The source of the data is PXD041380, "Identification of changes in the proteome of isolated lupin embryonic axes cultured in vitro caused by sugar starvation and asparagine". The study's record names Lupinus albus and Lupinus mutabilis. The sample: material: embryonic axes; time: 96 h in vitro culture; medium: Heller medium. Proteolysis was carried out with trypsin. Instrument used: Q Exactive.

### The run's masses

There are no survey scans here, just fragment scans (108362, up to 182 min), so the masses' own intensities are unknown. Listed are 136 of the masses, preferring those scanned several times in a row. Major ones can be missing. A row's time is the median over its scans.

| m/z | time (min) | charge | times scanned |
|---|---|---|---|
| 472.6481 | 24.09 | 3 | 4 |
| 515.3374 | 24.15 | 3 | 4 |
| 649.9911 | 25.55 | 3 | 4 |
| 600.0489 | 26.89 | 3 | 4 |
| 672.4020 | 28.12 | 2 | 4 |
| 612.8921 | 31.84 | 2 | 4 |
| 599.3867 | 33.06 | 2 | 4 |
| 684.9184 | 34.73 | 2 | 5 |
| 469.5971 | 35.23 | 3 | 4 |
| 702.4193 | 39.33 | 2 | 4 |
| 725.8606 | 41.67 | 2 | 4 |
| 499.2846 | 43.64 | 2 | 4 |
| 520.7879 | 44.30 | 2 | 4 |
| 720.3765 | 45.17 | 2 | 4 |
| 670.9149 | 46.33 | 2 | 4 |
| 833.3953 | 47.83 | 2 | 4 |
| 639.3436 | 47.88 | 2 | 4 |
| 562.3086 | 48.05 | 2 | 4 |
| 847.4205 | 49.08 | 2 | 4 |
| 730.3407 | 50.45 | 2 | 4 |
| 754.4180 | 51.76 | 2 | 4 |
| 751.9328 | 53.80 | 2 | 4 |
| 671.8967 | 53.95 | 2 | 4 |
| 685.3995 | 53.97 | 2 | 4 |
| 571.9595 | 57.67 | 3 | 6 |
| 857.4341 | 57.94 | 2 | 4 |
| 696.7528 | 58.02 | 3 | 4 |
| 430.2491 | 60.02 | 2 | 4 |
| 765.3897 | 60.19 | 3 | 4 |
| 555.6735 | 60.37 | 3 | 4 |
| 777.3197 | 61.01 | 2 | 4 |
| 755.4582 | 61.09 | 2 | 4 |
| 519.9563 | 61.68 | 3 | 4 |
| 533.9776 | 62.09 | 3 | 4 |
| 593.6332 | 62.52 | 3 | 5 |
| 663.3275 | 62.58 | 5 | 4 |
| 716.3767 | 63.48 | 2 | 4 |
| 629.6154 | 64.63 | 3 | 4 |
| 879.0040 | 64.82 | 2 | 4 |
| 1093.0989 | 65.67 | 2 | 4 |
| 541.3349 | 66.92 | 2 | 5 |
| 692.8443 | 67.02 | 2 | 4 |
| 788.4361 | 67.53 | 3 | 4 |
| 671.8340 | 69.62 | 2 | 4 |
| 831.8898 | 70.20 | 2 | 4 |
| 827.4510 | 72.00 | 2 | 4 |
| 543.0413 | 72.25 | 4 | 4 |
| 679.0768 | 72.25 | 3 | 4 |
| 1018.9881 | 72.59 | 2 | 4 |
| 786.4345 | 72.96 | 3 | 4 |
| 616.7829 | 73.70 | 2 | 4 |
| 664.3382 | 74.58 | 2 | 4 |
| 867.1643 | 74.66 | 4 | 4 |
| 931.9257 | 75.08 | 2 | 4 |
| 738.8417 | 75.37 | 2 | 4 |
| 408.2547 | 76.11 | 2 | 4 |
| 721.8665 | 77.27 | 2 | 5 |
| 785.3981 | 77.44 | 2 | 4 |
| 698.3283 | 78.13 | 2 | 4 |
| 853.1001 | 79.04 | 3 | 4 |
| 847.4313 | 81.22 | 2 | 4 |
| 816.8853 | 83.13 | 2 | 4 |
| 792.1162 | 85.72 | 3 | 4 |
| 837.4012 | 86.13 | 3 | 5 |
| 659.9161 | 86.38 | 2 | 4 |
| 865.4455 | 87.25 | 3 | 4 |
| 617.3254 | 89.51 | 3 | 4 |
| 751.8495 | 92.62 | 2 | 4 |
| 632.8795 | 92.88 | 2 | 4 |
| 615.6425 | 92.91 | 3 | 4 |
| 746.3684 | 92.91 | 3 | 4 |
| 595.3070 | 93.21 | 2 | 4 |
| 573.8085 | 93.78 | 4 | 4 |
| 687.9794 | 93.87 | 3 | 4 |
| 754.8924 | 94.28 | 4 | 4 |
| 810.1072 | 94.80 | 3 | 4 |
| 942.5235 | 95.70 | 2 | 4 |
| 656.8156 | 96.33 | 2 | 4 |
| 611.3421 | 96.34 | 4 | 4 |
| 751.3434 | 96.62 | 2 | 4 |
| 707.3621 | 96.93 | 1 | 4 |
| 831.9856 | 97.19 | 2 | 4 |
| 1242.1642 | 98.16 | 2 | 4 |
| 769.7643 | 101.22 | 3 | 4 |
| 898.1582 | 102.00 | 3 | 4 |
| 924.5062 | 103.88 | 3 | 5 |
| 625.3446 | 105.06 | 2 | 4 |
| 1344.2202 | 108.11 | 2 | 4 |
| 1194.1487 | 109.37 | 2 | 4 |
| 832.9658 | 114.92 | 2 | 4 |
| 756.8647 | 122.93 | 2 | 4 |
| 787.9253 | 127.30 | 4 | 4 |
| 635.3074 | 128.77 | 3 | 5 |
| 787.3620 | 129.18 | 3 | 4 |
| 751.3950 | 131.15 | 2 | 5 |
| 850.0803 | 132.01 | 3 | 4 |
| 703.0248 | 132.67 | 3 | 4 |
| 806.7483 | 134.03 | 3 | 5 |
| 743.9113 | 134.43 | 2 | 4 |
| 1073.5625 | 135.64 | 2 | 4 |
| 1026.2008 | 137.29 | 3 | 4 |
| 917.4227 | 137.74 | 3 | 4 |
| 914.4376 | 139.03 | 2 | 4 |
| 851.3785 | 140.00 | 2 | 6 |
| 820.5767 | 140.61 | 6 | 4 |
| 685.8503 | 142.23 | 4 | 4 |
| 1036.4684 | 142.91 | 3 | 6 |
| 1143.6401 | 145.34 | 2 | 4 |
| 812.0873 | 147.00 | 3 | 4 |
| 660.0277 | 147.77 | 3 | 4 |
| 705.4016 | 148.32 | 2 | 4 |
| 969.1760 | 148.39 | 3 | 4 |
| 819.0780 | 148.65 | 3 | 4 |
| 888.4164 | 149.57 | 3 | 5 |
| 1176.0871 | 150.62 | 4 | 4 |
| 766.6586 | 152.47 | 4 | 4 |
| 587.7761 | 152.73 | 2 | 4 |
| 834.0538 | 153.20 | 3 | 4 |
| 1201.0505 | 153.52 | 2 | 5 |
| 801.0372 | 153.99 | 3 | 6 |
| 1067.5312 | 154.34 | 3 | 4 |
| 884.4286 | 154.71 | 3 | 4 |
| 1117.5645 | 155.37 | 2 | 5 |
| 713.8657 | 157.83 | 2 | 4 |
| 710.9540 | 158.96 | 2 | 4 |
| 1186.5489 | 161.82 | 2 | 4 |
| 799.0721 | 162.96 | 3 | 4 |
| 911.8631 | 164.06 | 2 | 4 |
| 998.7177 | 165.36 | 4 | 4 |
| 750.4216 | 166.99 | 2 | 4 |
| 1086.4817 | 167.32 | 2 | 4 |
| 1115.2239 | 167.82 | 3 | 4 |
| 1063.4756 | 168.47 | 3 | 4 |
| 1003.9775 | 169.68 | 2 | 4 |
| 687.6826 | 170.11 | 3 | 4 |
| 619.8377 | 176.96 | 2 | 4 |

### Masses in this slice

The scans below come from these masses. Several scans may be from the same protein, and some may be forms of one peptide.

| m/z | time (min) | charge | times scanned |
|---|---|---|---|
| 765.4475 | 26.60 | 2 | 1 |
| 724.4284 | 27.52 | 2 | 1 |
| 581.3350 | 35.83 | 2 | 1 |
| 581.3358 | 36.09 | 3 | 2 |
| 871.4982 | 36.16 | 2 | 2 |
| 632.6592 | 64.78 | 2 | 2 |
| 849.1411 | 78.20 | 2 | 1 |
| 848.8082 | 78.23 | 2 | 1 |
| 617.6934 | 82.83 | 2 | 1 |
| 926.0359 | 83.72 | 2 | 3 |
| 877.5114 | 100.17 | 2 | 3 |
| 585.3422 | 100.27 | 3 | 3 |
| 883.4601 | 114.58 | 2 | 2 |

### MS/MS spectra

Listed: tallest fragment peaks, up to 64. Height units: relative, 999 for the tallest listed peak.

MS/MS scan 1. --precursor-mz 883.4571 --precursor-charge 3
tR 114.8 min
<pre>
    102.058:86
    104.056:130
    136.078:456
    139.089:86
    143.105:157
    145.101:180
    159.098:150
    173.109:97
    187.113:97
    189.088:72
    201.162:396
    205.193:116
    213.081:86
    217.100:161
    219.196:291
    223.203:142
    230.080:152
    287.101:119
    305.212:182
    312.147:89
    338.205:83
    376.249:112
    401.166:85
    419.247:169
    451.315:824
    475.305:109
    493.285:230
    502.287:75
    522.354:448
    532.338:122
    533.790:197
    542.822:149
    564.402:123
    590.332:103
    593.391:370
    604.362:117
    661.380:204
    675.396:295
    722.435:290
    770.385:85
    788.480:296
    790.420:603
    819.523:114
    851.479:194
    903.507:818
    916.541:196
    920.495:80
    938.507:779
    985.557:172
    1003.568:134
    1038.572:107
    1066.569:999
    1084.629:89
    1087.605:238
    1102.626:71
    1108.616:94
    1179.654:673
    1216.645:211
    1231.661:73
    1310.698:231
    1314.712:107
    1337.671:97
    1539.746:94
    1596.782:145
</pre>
Sequence: no reliable match

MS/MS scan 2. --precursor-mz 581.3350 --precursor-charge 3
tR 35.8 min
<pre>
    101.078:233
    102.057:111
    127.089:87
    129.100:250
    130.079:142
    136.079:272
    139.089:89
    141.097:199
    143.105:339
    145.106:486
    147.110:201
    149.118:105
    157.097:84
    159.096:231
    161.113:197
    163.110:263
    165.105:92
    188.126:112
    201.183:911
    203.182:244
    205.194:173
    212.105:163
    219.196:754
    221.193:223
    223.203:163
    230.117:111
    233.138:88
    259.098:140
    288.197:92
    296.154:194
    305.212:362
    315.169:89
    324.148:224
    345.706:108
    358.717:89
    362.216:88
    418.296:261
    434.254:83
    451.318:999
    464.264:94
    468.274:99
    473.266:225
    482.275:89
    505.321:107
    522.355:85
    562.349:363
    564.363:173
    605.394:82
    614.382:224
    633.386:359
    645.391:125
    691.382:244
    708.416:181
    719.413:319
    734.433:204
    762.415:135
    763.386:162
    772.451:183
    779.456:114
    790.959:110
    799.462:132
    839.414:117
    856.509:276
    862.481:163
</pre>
Sequence: (+304.21)-LSGATQTAQEK(+304.21), 99%
Peak assignments:
451.32: y1
562.35: b3
305.21: whole tag
633.39: b4
418.30: b1
734.43: b5
708.42: y3
779.46: y4
345.71: y3-H2O^2
605.39: a4

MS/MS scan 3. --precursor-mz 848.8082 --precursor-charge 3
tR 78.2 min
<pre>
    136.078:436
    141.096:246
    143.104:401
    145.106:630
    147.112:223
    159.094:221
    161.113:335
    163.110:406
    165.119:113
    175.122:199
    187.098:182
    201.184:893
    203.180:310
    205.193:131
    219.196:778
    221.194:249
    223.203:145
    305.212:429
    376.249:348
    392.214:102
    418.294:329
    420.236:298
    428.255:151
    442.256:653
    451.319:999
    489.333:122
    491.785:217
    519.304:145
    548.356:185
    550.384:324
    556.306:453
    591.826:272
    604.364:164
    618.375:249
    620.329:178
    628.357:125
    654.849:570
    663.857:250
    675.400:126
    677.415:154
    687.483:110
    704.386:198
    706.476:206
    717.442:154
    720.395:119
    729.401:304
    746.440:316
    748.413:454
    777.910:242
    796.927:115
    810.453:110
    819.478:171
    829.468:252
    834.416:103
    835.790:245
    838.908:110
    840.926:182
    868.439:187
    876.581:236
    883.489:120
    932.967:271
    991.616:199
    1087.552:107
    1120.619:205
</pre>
Sequence: (+304.21)-AIN(+0.98)AAHVEAGSVENGIGVVK(+304.21), 99%
Peak assignments:
451.32: y1
442.26: b6^2
654.85: b11-H2O^2
556.31: b8^2
305.21: whole tag
376.25: b1
550.38: y2
746.44: b5
729.40: b5-NH3
591.83: b9^2
663.86: b11^2
777.91: b13^2
876.58: y6
491.79: b7^2
706.48: y4
704.39: b12-H2O^2
620.33: b10^2
604.36: b3
675.40: b4
489.33: b2
883.49: b6

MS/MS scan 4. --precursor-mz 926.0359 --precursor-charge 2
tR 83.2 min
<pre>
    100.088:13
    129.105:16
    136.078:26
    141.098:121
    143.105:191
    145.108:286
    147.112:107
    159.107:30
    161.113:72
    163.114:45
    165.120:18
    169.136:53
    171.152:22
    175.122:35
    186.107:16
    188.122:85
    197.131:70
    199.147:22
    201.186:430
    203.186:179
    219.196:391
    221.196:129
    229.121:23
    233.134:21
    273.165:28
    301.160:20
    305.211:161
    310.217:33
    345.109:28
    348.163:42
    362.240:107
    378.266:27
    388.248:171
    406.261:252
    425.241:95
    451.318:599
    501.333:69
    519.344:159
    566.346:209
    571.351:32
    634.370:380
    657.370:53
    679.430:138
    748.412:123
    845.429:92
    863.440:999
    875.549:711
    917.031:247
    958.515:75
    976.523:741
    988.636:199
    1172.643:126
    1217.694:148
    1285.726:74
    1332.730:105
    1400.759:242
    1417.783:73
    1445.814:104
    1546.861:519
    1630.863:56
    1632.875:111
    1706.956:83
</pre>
Sequence: (+304.21)-TIDNDIPVIDK(+304.21), 99%
Peak assignments:
863.44: b5
976.52: b6
875.55: y5
451.32: y1
634.37: b3
406.26: b1
917.03: prec-H2O^2
1400.76: b10
566.35: y2
988.64: y6
305.21: whole tag
519.34: b2
1217.69: y8
679.43: y3
1172.64: b8
748.41: b4
1332.73: y9
1445.81: y10
425.24: internal DIPV
845.43: b5-H2O
958.52: b6-H2O
1285.73: b9
501.33: b2-H2O
378.27: a1

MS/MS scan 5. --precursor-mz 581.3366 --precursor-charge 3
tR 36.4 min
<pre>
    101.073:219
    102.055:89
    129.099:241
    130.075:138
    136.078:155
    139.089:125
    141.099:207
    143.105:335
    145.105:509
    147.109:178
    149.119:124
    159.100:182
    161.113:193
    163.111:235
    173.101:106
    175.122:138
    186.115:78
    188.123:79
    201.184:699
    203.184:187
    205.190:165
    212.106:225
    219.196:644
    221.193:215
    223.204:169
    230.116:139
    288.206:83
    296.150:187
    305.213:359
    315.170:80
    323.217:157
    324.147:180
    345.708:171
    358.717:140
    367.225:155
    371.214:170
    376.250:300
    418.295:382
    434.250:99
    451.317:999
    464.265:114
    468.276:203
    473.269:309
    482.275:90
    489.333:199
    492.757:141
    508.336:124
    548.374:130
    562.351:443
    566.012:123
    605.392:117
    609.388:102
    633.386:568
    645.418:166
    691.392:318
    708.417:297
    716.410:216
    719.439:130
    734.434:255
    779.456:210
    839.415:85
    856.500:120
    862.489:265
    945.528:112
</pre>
Same precursor as scan 2. Shared peaks include scan 2's b1, b3, b4, b5, y1, y3 and y4.
Sequence: (+304.21)-LSGATQTAQEK(+304.21), 99%
Peak assignments:
451.32: y1
633.39: b4
562.35: b3
418.30: b1
305.21: whole tag
691.39: y3-NH3
708.42: y3
862.49: b6
734.43: b5
779.46: y4
345.71: y3-H2O^2
605.39: a4
945.53: b7-H2O
102.06: imm E

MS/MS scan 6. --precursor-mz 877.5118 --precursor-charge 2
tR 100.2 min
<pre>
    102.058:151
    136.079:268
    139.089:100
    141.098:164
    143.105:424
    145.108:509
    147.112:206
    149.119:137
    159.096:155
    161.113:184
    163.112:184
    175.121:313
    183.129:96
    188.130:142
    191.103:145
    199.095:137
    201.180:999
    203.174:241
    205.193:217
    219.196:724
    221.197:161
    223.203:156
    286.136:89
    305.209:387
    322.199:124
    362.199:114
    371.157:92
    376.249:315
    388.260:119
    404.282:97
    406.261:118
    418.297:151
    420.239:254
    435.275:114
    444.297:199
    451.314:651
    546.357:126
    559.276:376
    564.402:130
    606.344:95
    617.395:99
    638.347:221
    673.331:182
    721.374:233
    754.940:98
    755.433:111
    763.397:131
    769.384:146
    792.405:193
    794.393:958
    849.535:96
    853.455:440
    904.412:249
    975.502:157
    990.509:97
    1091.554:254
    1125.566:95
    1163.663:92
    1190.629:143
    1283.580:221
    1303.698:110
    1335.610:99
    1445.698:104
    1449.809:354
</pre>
Sequence: (+304.21)-TAEDAIADVLK(+304.21), 90%
Peak assignments:
451.31: y1
1091.55: b8
721.37: b4
792.41: b5
1190.63: b9
564.40: y2
406.26: b1
1303.70: b10
849.54: y5
606.34: b3

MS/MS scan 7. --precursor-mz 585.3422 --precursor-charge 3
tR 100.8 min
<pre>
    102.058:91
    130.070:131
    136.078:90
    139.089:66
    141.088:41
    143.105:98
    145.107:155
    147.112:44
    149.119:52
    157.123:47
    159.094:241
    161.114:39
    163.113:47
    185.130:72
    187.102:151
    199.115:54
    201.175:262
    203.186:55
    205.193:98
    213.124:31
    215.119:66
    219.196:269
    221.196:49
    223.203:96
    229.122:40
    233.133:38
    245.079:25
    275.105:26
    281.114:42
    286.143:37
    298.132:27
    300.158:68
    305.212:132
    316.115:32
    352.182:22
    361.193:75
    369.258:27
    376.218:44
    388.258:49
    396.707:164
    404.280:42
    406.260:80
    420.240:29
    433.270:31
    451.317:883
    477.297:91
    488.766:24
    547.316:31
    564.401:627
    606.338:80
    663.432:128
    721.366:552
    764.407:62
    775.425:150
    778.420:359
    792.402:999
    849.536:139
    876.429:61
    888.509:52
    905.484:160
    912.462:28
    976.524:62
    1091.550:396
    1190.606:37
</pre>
The same neutral mass as scan 6, at another charge. The peaks in common include scan 6's b1, b3, b4, b5, b8, y1, y2 and y5.
Sequence: (+304.21)-TAEDAIADVLK(+304.21), 99%
Peak assignments:
792.40: b5
451.32: y1
564.40: y2
721.37: b4
1091.55: b8
905.48: b6
849.54: y5
305.21: whole tag
477.30: b2
606.34: b3
406.26: b1
764.41: a5
976.52: b7
316.12: internal AED

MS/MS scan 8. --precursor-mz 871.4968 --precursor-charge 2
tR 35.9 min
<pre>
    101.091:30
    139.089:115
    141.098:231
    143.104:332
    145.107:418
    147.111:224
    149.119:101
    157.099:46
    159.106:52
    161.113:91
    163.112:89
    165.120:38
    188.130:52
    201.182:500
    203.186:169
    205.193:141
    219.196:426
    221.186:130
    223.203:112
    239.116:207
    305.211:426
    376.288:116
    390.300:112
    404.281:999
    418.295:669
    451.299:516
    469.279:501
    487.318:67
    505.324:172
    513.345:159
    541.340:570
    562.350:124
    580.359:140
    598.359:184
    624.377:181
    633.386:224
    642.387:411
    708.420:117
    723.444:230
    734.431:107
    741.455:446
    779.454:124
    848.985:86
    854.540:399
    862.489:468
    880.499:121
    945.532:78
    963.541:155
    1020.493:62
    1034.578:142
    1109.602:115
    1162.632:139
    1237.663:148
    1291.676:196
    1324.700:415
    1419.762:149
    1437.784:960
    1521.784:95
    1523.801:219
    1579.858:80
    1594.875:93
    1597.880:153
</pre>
Same neutral mass as scan 2, in a different charge state and at about the same time. The peaks in common include scan 2's b1, b3, b4, b5, y3 and y4.
Sequence: (+304.21)-LSGATQTAQEK(+304.21), 99%
Peak assignments:
418.30: b1
862.49: b6
305.21: whole tag
1324.70: y10
633.39: b4
1291.68: b10
505.32: b2
963.54: b7
1237.66: y9
1034.58: b8
580.36: y2
1162.63: b9
779.45: y4
562.35: b3
880.50: y5
708.42: y3
1109.60: y7
390.30: a1
734.43: b5
945.53: b7-H2O
487.32: b2-H2O

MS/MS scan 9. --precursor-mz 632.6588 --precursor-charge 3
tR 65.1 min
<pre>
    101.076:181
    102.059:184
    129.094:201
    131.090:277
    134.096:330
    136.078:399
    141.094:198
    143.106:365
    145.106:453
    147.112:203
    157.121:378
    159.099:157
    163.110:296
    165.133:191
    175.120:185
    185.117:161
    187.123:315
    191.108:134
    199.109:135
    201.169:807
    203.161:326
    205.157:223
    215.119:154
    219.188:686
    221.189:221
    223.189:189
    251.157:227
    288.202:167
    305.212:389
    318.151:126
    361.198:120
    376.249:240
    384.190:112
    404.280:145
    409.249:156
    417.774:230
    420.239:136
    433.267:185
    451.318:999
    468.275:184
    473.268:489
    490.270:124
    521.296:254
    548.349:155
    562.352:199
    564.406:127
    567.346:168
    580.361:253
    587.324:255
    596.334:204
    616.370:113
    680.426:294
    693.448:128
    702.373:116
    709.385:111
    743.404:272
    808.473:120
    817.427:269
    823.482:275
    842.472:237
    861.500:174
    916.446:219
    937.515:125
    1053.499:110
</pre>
Sequence: (+304.21)-QYFVHVDDSVPER via the M+1 peak, 75%
Peak assignments:
136.08: imm Y
305.21: whole tag
743.40: b3
587.32: y5
842.47: b4
916.45: y8
596.33: b2
175.12: y1
433.27: b1
490.27: b5^2
384.19: y3-NH3
1053.50: y9

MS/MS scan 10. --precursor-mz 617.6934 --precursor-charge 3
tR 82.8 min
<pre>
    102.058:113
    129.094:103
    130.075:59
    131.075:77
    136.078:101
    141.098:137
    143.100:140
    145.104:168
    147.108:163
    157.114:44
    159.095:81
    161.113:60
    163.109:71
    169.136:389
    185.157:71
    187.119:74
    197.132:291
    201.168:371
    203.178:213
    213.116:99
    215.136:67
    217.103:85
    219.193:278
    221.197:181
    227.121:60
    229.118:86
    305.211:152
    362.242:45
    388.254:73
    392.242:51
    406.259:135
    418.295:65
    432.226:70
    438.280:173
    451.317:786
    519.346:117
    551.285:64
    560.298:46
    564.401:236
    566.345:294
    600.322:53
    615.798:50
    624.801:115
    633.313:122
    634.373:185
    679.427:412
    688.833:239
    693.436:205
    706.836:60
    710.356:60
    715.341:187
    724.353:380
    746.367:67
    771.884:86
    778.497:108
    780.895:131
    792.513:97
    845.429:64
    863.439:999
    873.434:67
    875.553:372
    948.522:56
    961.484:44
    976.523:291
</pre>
The same neutral mass as scan 4, at another charge and at about the same time. Recurring here: scan 4's b2, b3, b5, b6, y1, y2, y3 and y5.
Sequence: (+304.21)-TIDNDIPVIDK(+304.21), 99%
Peak assignments:
863.44: b5
451.32: y1
679.43: y3
875.55: y5
566.35: y2
976.52: b6
634.37: b3
438.28: y5^2
305.21: whole tag
406.26: b1
519.35: b2
778.50: y4
845.43: b5-H2O

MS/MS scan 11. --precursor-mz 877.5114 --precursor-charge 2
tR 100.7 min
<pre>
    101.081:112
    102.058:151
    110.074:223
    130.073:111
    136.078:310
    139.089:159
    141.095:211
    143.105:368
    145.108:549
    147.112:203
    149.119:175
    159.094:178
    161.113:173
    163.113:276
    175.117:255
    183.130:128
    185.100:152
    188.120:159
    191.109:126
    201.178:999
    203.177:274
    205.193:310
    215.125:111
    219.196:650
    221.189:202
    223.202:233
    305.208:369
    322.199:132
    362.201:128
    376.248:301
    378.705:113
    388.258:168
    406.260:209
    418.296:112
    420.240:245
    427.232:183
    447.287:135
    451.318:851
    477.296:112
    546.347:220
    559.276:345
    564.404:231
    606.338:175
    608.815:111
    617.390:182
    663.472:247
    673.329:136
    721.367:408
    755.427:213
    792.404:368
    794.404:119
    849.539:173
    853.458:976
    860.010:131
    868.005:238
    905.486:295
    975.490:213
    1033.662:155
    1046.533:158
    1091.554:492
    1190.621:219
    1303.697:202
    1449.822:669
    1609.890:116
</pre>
Same precursor as scan 6. Shared peaks include that scan's b4, b5, b8, b9, b10, y1, y2 and y5.
Sequence: (+304.21)-TAEDAIADVLK(+304.21), 99%
Peak assignments:
451.32: y1
1091.55: b8
721.37: b4
792.40: b5
905.49: b6
663.47: y3
564.40: y2
1190.62: b9
406.26: b1
1303.70: b10
606.34: b3
849.54: y5
1033.66: y7
477.30: b2

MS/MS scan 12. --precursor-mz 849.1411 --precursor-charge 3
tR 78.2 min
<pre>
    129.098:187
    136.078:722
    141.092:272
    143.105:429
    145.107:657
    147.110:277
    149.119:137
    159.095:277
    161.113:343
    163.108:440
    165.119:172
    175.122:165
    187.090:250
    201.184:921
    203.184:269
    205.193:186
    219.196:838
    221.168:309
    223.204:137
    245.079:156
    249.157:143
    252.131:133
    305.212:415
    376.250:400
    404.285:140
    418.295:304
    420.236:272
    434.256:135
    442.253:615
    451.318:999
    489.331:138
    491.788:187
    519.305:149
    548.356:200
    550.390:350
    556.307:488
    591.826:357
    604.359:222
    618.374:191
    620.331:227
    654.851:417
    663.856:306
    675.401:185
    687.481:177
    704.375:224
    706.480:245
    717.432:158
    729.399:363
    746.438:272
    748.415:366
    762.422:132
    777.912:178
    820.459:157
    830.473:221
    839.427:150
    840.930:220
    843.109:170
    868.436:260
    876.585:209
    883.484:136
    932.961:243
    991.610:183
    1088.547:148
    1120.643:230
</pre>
Relative to scan 3, the neutral mass is about 1.00 Da heavier. The peaks in common include scan 3's b9^2, b10^2, b11^2, b13^2, y1, y2, y4 and y6.
Sequence: (+304.21)-AIN(+0.98)AAHVEAGSVEN(+0.98)GIGVVK(+304.21), 99%
Peak assignments:
451.32: y1
442.25: b6^2
556.31: b8^2
654.85: b11-H2O^2
305.21: whole tag
376.25: b1
729.40: b5-NH3
591.83: b9^2
550.39: y2
663.86: b11^2
746.44: b5
706.48: y4
1120.64: y8
620.33: b10^2
704.38: b12-H2O^2
604.36: b3
876.59: y6
491.79: b7^2
675.40: b4
991.61: y7
777.91: b13^2
489.33: b2
883.48: b6

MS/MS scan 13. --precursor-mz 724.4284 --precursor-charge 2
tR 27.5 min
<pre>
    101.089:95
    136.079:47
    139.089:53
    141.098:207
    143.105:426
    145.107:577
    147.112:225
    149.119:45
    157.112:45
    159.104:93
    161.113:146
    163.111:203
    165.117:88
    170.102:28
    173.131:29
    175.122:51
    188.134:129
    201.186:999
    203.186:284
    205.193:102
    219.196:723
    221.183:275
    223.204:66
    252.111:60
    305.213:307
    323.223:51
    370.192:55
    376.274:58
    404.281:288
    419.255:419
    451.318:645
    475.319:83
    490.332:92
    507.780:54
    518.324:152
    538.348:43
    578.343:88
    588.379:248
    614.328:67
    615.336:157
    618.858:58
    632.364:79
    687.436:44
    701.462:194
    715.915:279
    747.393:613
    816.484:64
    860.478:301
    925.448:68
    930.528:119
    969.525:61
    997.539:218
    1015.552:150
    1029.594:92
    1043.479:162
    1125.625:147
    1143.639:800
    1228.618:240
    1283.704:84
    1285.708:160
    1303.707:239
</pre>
Sequence: (+304.21)-NVNDIHK(+304.21), 99%
Peak assignments:
451.32: y1
747.39: b4
419.26: b1
305.21: whole tag
860.48: b5
715.92: prec-NH3^2
588.38: y2
997.54: b6
701.46: y3
615.34: b3-NH3
518.32: b2
930.53: y5
490.33: a2
1029.59: y6
632.36: b3
816.48: y4

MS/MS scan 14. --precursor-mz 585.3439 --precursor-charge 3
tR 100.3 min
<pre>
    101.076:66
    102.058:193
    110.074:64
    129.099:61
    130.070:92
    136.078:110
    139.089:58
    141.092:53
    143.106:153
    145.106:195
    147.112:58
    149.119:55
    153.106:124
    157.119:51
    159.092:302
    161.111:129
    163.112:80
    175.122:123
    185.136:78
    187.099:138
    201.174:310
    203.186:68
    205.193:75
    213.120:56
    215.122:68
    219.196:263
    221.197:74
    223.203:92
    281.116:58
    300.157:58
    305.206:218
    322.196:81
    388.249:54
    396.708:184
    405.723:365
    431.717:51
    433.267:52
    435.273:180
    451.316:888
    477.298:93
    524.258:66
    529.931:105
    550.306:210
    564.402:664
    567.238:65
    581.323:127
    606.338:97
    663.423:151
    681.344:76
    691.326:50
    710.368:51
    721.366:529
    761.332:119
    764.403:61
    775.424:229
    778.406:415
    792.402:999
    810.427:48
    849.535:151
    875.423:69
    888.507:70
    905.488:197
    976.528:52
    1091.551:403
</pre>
Same neutral mass as scan 6, in a different charge state and at about the same time. Recurring here: scan 6's b3, b4, b5, b8, y1, y2 and y5.
Sequence: (+304.21)-TAEDAIADVLK(+304.21), 99%
Peak assignments:
792.40: b5
451.32: y1
564.40: y2
721.37: b4
1091.55: b8
905.49: b6
849.54: y5
606.34: b3
477.30: b2
300.16: internal DAI
976.53: b7

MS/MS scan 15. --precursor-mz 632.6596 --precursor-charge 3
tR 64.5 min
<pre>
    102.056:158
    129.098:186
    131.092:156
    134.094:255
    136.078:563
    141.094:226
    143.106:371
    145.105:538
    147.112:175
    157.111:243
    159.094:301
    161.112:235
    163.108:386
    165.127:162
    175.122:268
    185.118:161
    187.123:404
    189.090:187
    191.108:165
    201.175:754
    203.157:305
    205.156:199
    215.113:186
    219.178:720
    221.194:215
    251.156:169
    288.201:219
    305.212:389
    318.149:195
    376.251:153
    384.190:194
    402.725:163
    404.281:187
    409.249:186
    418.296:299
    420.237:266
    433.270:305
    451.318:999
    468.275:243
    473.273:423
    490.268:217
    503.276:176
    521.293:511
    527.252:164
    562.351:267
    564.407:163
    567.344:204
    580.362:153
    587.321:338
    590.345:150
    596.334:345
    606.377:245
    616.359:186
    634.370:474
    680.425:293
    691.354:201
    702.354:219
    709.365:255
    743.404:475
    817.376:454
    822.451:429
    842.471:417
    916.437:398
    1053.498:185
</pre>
Sequence: (+304.21)-QYFVHVDDSVPER via the M+1 peak, 99%
Peak assignments:
136.08: imm Y
743.40: b3
817.38: y7
842.47: b4
916.44: y8
305.21: whole tag
596.33: b2
587.32: y5
433.27: b1
175.12: y1
490.27: b5^2
384.19: y3-NH3
1053.50: y9
527.25: y9^2
102.06: imm E

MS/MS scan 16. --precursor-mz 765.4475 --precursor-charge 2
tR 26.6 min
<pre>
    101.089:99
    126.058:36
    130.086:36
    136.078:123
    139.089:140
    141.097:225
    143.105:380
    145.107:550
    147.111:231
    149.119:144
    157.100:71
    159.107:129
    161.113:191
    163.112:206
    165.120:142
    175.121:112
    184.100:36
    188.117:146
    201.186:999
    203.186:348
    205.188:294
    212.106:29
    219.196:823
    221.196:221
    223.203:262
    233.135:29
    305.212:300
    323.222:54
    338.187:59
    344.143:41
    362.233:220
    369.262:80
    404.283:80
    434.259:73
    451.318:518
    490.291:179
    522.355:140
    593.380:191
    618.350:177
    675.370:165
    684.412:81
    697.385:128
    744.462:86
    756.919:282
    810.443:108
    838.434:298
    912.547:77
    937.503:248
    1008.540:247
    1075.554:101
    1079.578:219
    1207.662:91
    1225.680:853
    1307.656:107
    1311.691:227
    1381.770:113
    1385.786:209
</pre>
Sequence: (+304.21)-GQQGYVAAK(+304.21), 99%
Peak assignments:
451.32: y1
305.21: whole tag
838.43: b5
937.50: b6
1008.54: b7
362.23: b1
1079.58: b8
490.29: b2
618.35: b3
675.37: b4
522.36: y2
810.44: a5
912.55: y6

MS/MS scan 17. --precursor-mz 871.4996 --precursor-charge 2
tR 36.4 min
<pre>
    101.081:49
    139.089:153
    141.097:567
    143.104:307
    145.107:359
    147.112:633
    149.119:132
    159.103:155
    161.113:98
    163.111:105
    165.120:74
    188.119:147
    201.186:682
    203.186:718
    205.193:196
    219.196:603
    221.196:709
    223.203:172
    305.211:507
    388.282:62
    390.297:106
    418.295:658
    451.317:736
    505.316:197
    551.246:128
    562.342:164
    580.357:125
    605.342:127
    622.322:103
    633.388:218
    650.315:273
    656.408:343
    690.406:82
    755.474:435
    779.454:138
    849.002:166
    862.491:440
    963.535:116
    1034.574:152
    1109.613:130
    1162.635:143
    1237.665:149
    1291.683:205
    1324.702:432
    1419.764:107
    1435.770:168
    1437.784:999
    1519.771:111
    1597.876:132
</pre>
Same neutral mass as scan 2, in a different charge state. Recurring here: that scan's b1, b3, b4, y1 and y4.
Sequence: (+304.21)-LSGATQTAQEK(+304.21), 99%
Peak assignments:
451.32: y1
418.30: b1
305.21: whole tag
862.49: b6
1324.70: y10
633.39: b4
1291.68: b10
562.34: b3
1034.57: b8
1237.67: y9
1162.64: b9
779.45: y4
1109.61: y7
580.36: y2
963.54: b7
390.30: a1
690.41: y3-H2O

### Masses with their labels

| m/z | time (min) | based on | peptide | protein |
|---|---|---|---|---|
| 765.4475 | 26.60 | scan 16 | (+304.21)-GQQGYVAAK(+304.21) | Seed biotin-containing protein SBP65 (A0AAV1W4D6) |
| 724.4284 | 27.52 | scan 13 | (+304.21)-NVNDIHK(+304.21) | PFK |
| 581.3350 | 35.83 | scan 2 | (+304.21)-LSGATQTAQEK(+304.21) | Seed biotin-containing protein SBP65 (A0AAV1W4D6) |
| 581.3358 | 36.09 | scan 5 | (+304.21)-LSGATQTAQEK(+304.21) | Seed biotin-containing protein SBP65 (A0AAV1W4D6) |
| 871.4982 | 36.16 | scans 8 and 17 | (+304.21)-LSGATQTAQEK(+304.21) | Seed biotin-containing protein SBP65 (A0AAV1W4D6) |
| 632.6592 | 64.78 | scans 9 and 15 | (+304.21)-QYFVHVDDSVPER via the M+1 peak | PFK |
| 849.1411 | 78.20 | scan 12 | (+304.21)-AIN(+0.98)AAHVEAGSVEN(+0.98)GIGVVK(+304.21) | PFK |
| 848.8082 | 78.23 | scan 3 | (+304.21)-AIN(+0.98)AAHVEAGSVENGIGVVK(+304.21) | PFK |
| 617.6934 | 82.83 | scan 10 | (+304.21)-TIDNDIPVIDK(+304.21) | PFK |
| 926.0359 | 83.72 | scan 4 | (+304.21)-TIDNDIPVIDK(+304.21) | PFK |
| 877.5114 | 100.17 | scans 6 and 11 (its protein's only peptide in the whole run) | (+304.21)-TAEDAIADVLK(+304.21) | Fibronectin type III-like domain-containing protein (A0AAV1XA60) (rests on one peptide) |
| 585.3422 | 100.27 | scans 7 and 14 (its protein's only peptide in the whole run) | (+304.21)-TAEDAIADVLK(+304.21) | Fibronectin type III-like domain-containing protein (A0AAV1XA60) (rests on one peptide) |
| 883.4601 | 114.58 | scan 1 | no label | - |

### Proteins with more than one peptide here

- Scans 2, 5, 8, 16 and 17: 2 peptides of Seed biotin-containing protein SBP65 (LLUT_LOCUS4911, A0AAV1W4D6, Lupinus luteus). These scans cover residues 242-252 and 282-290 of its 841 residues.
- Scans 3, 4, 10, 12, 13 and 15: 4 peptides of ATP-dependent 6-phosphofructokinase (PFK, A0A6A5NI10, Lupinus albus). These scans cover residues 51-63, 148-154, 218-228 and 242-261 of its 491 residues. Scan 9 may belong here too.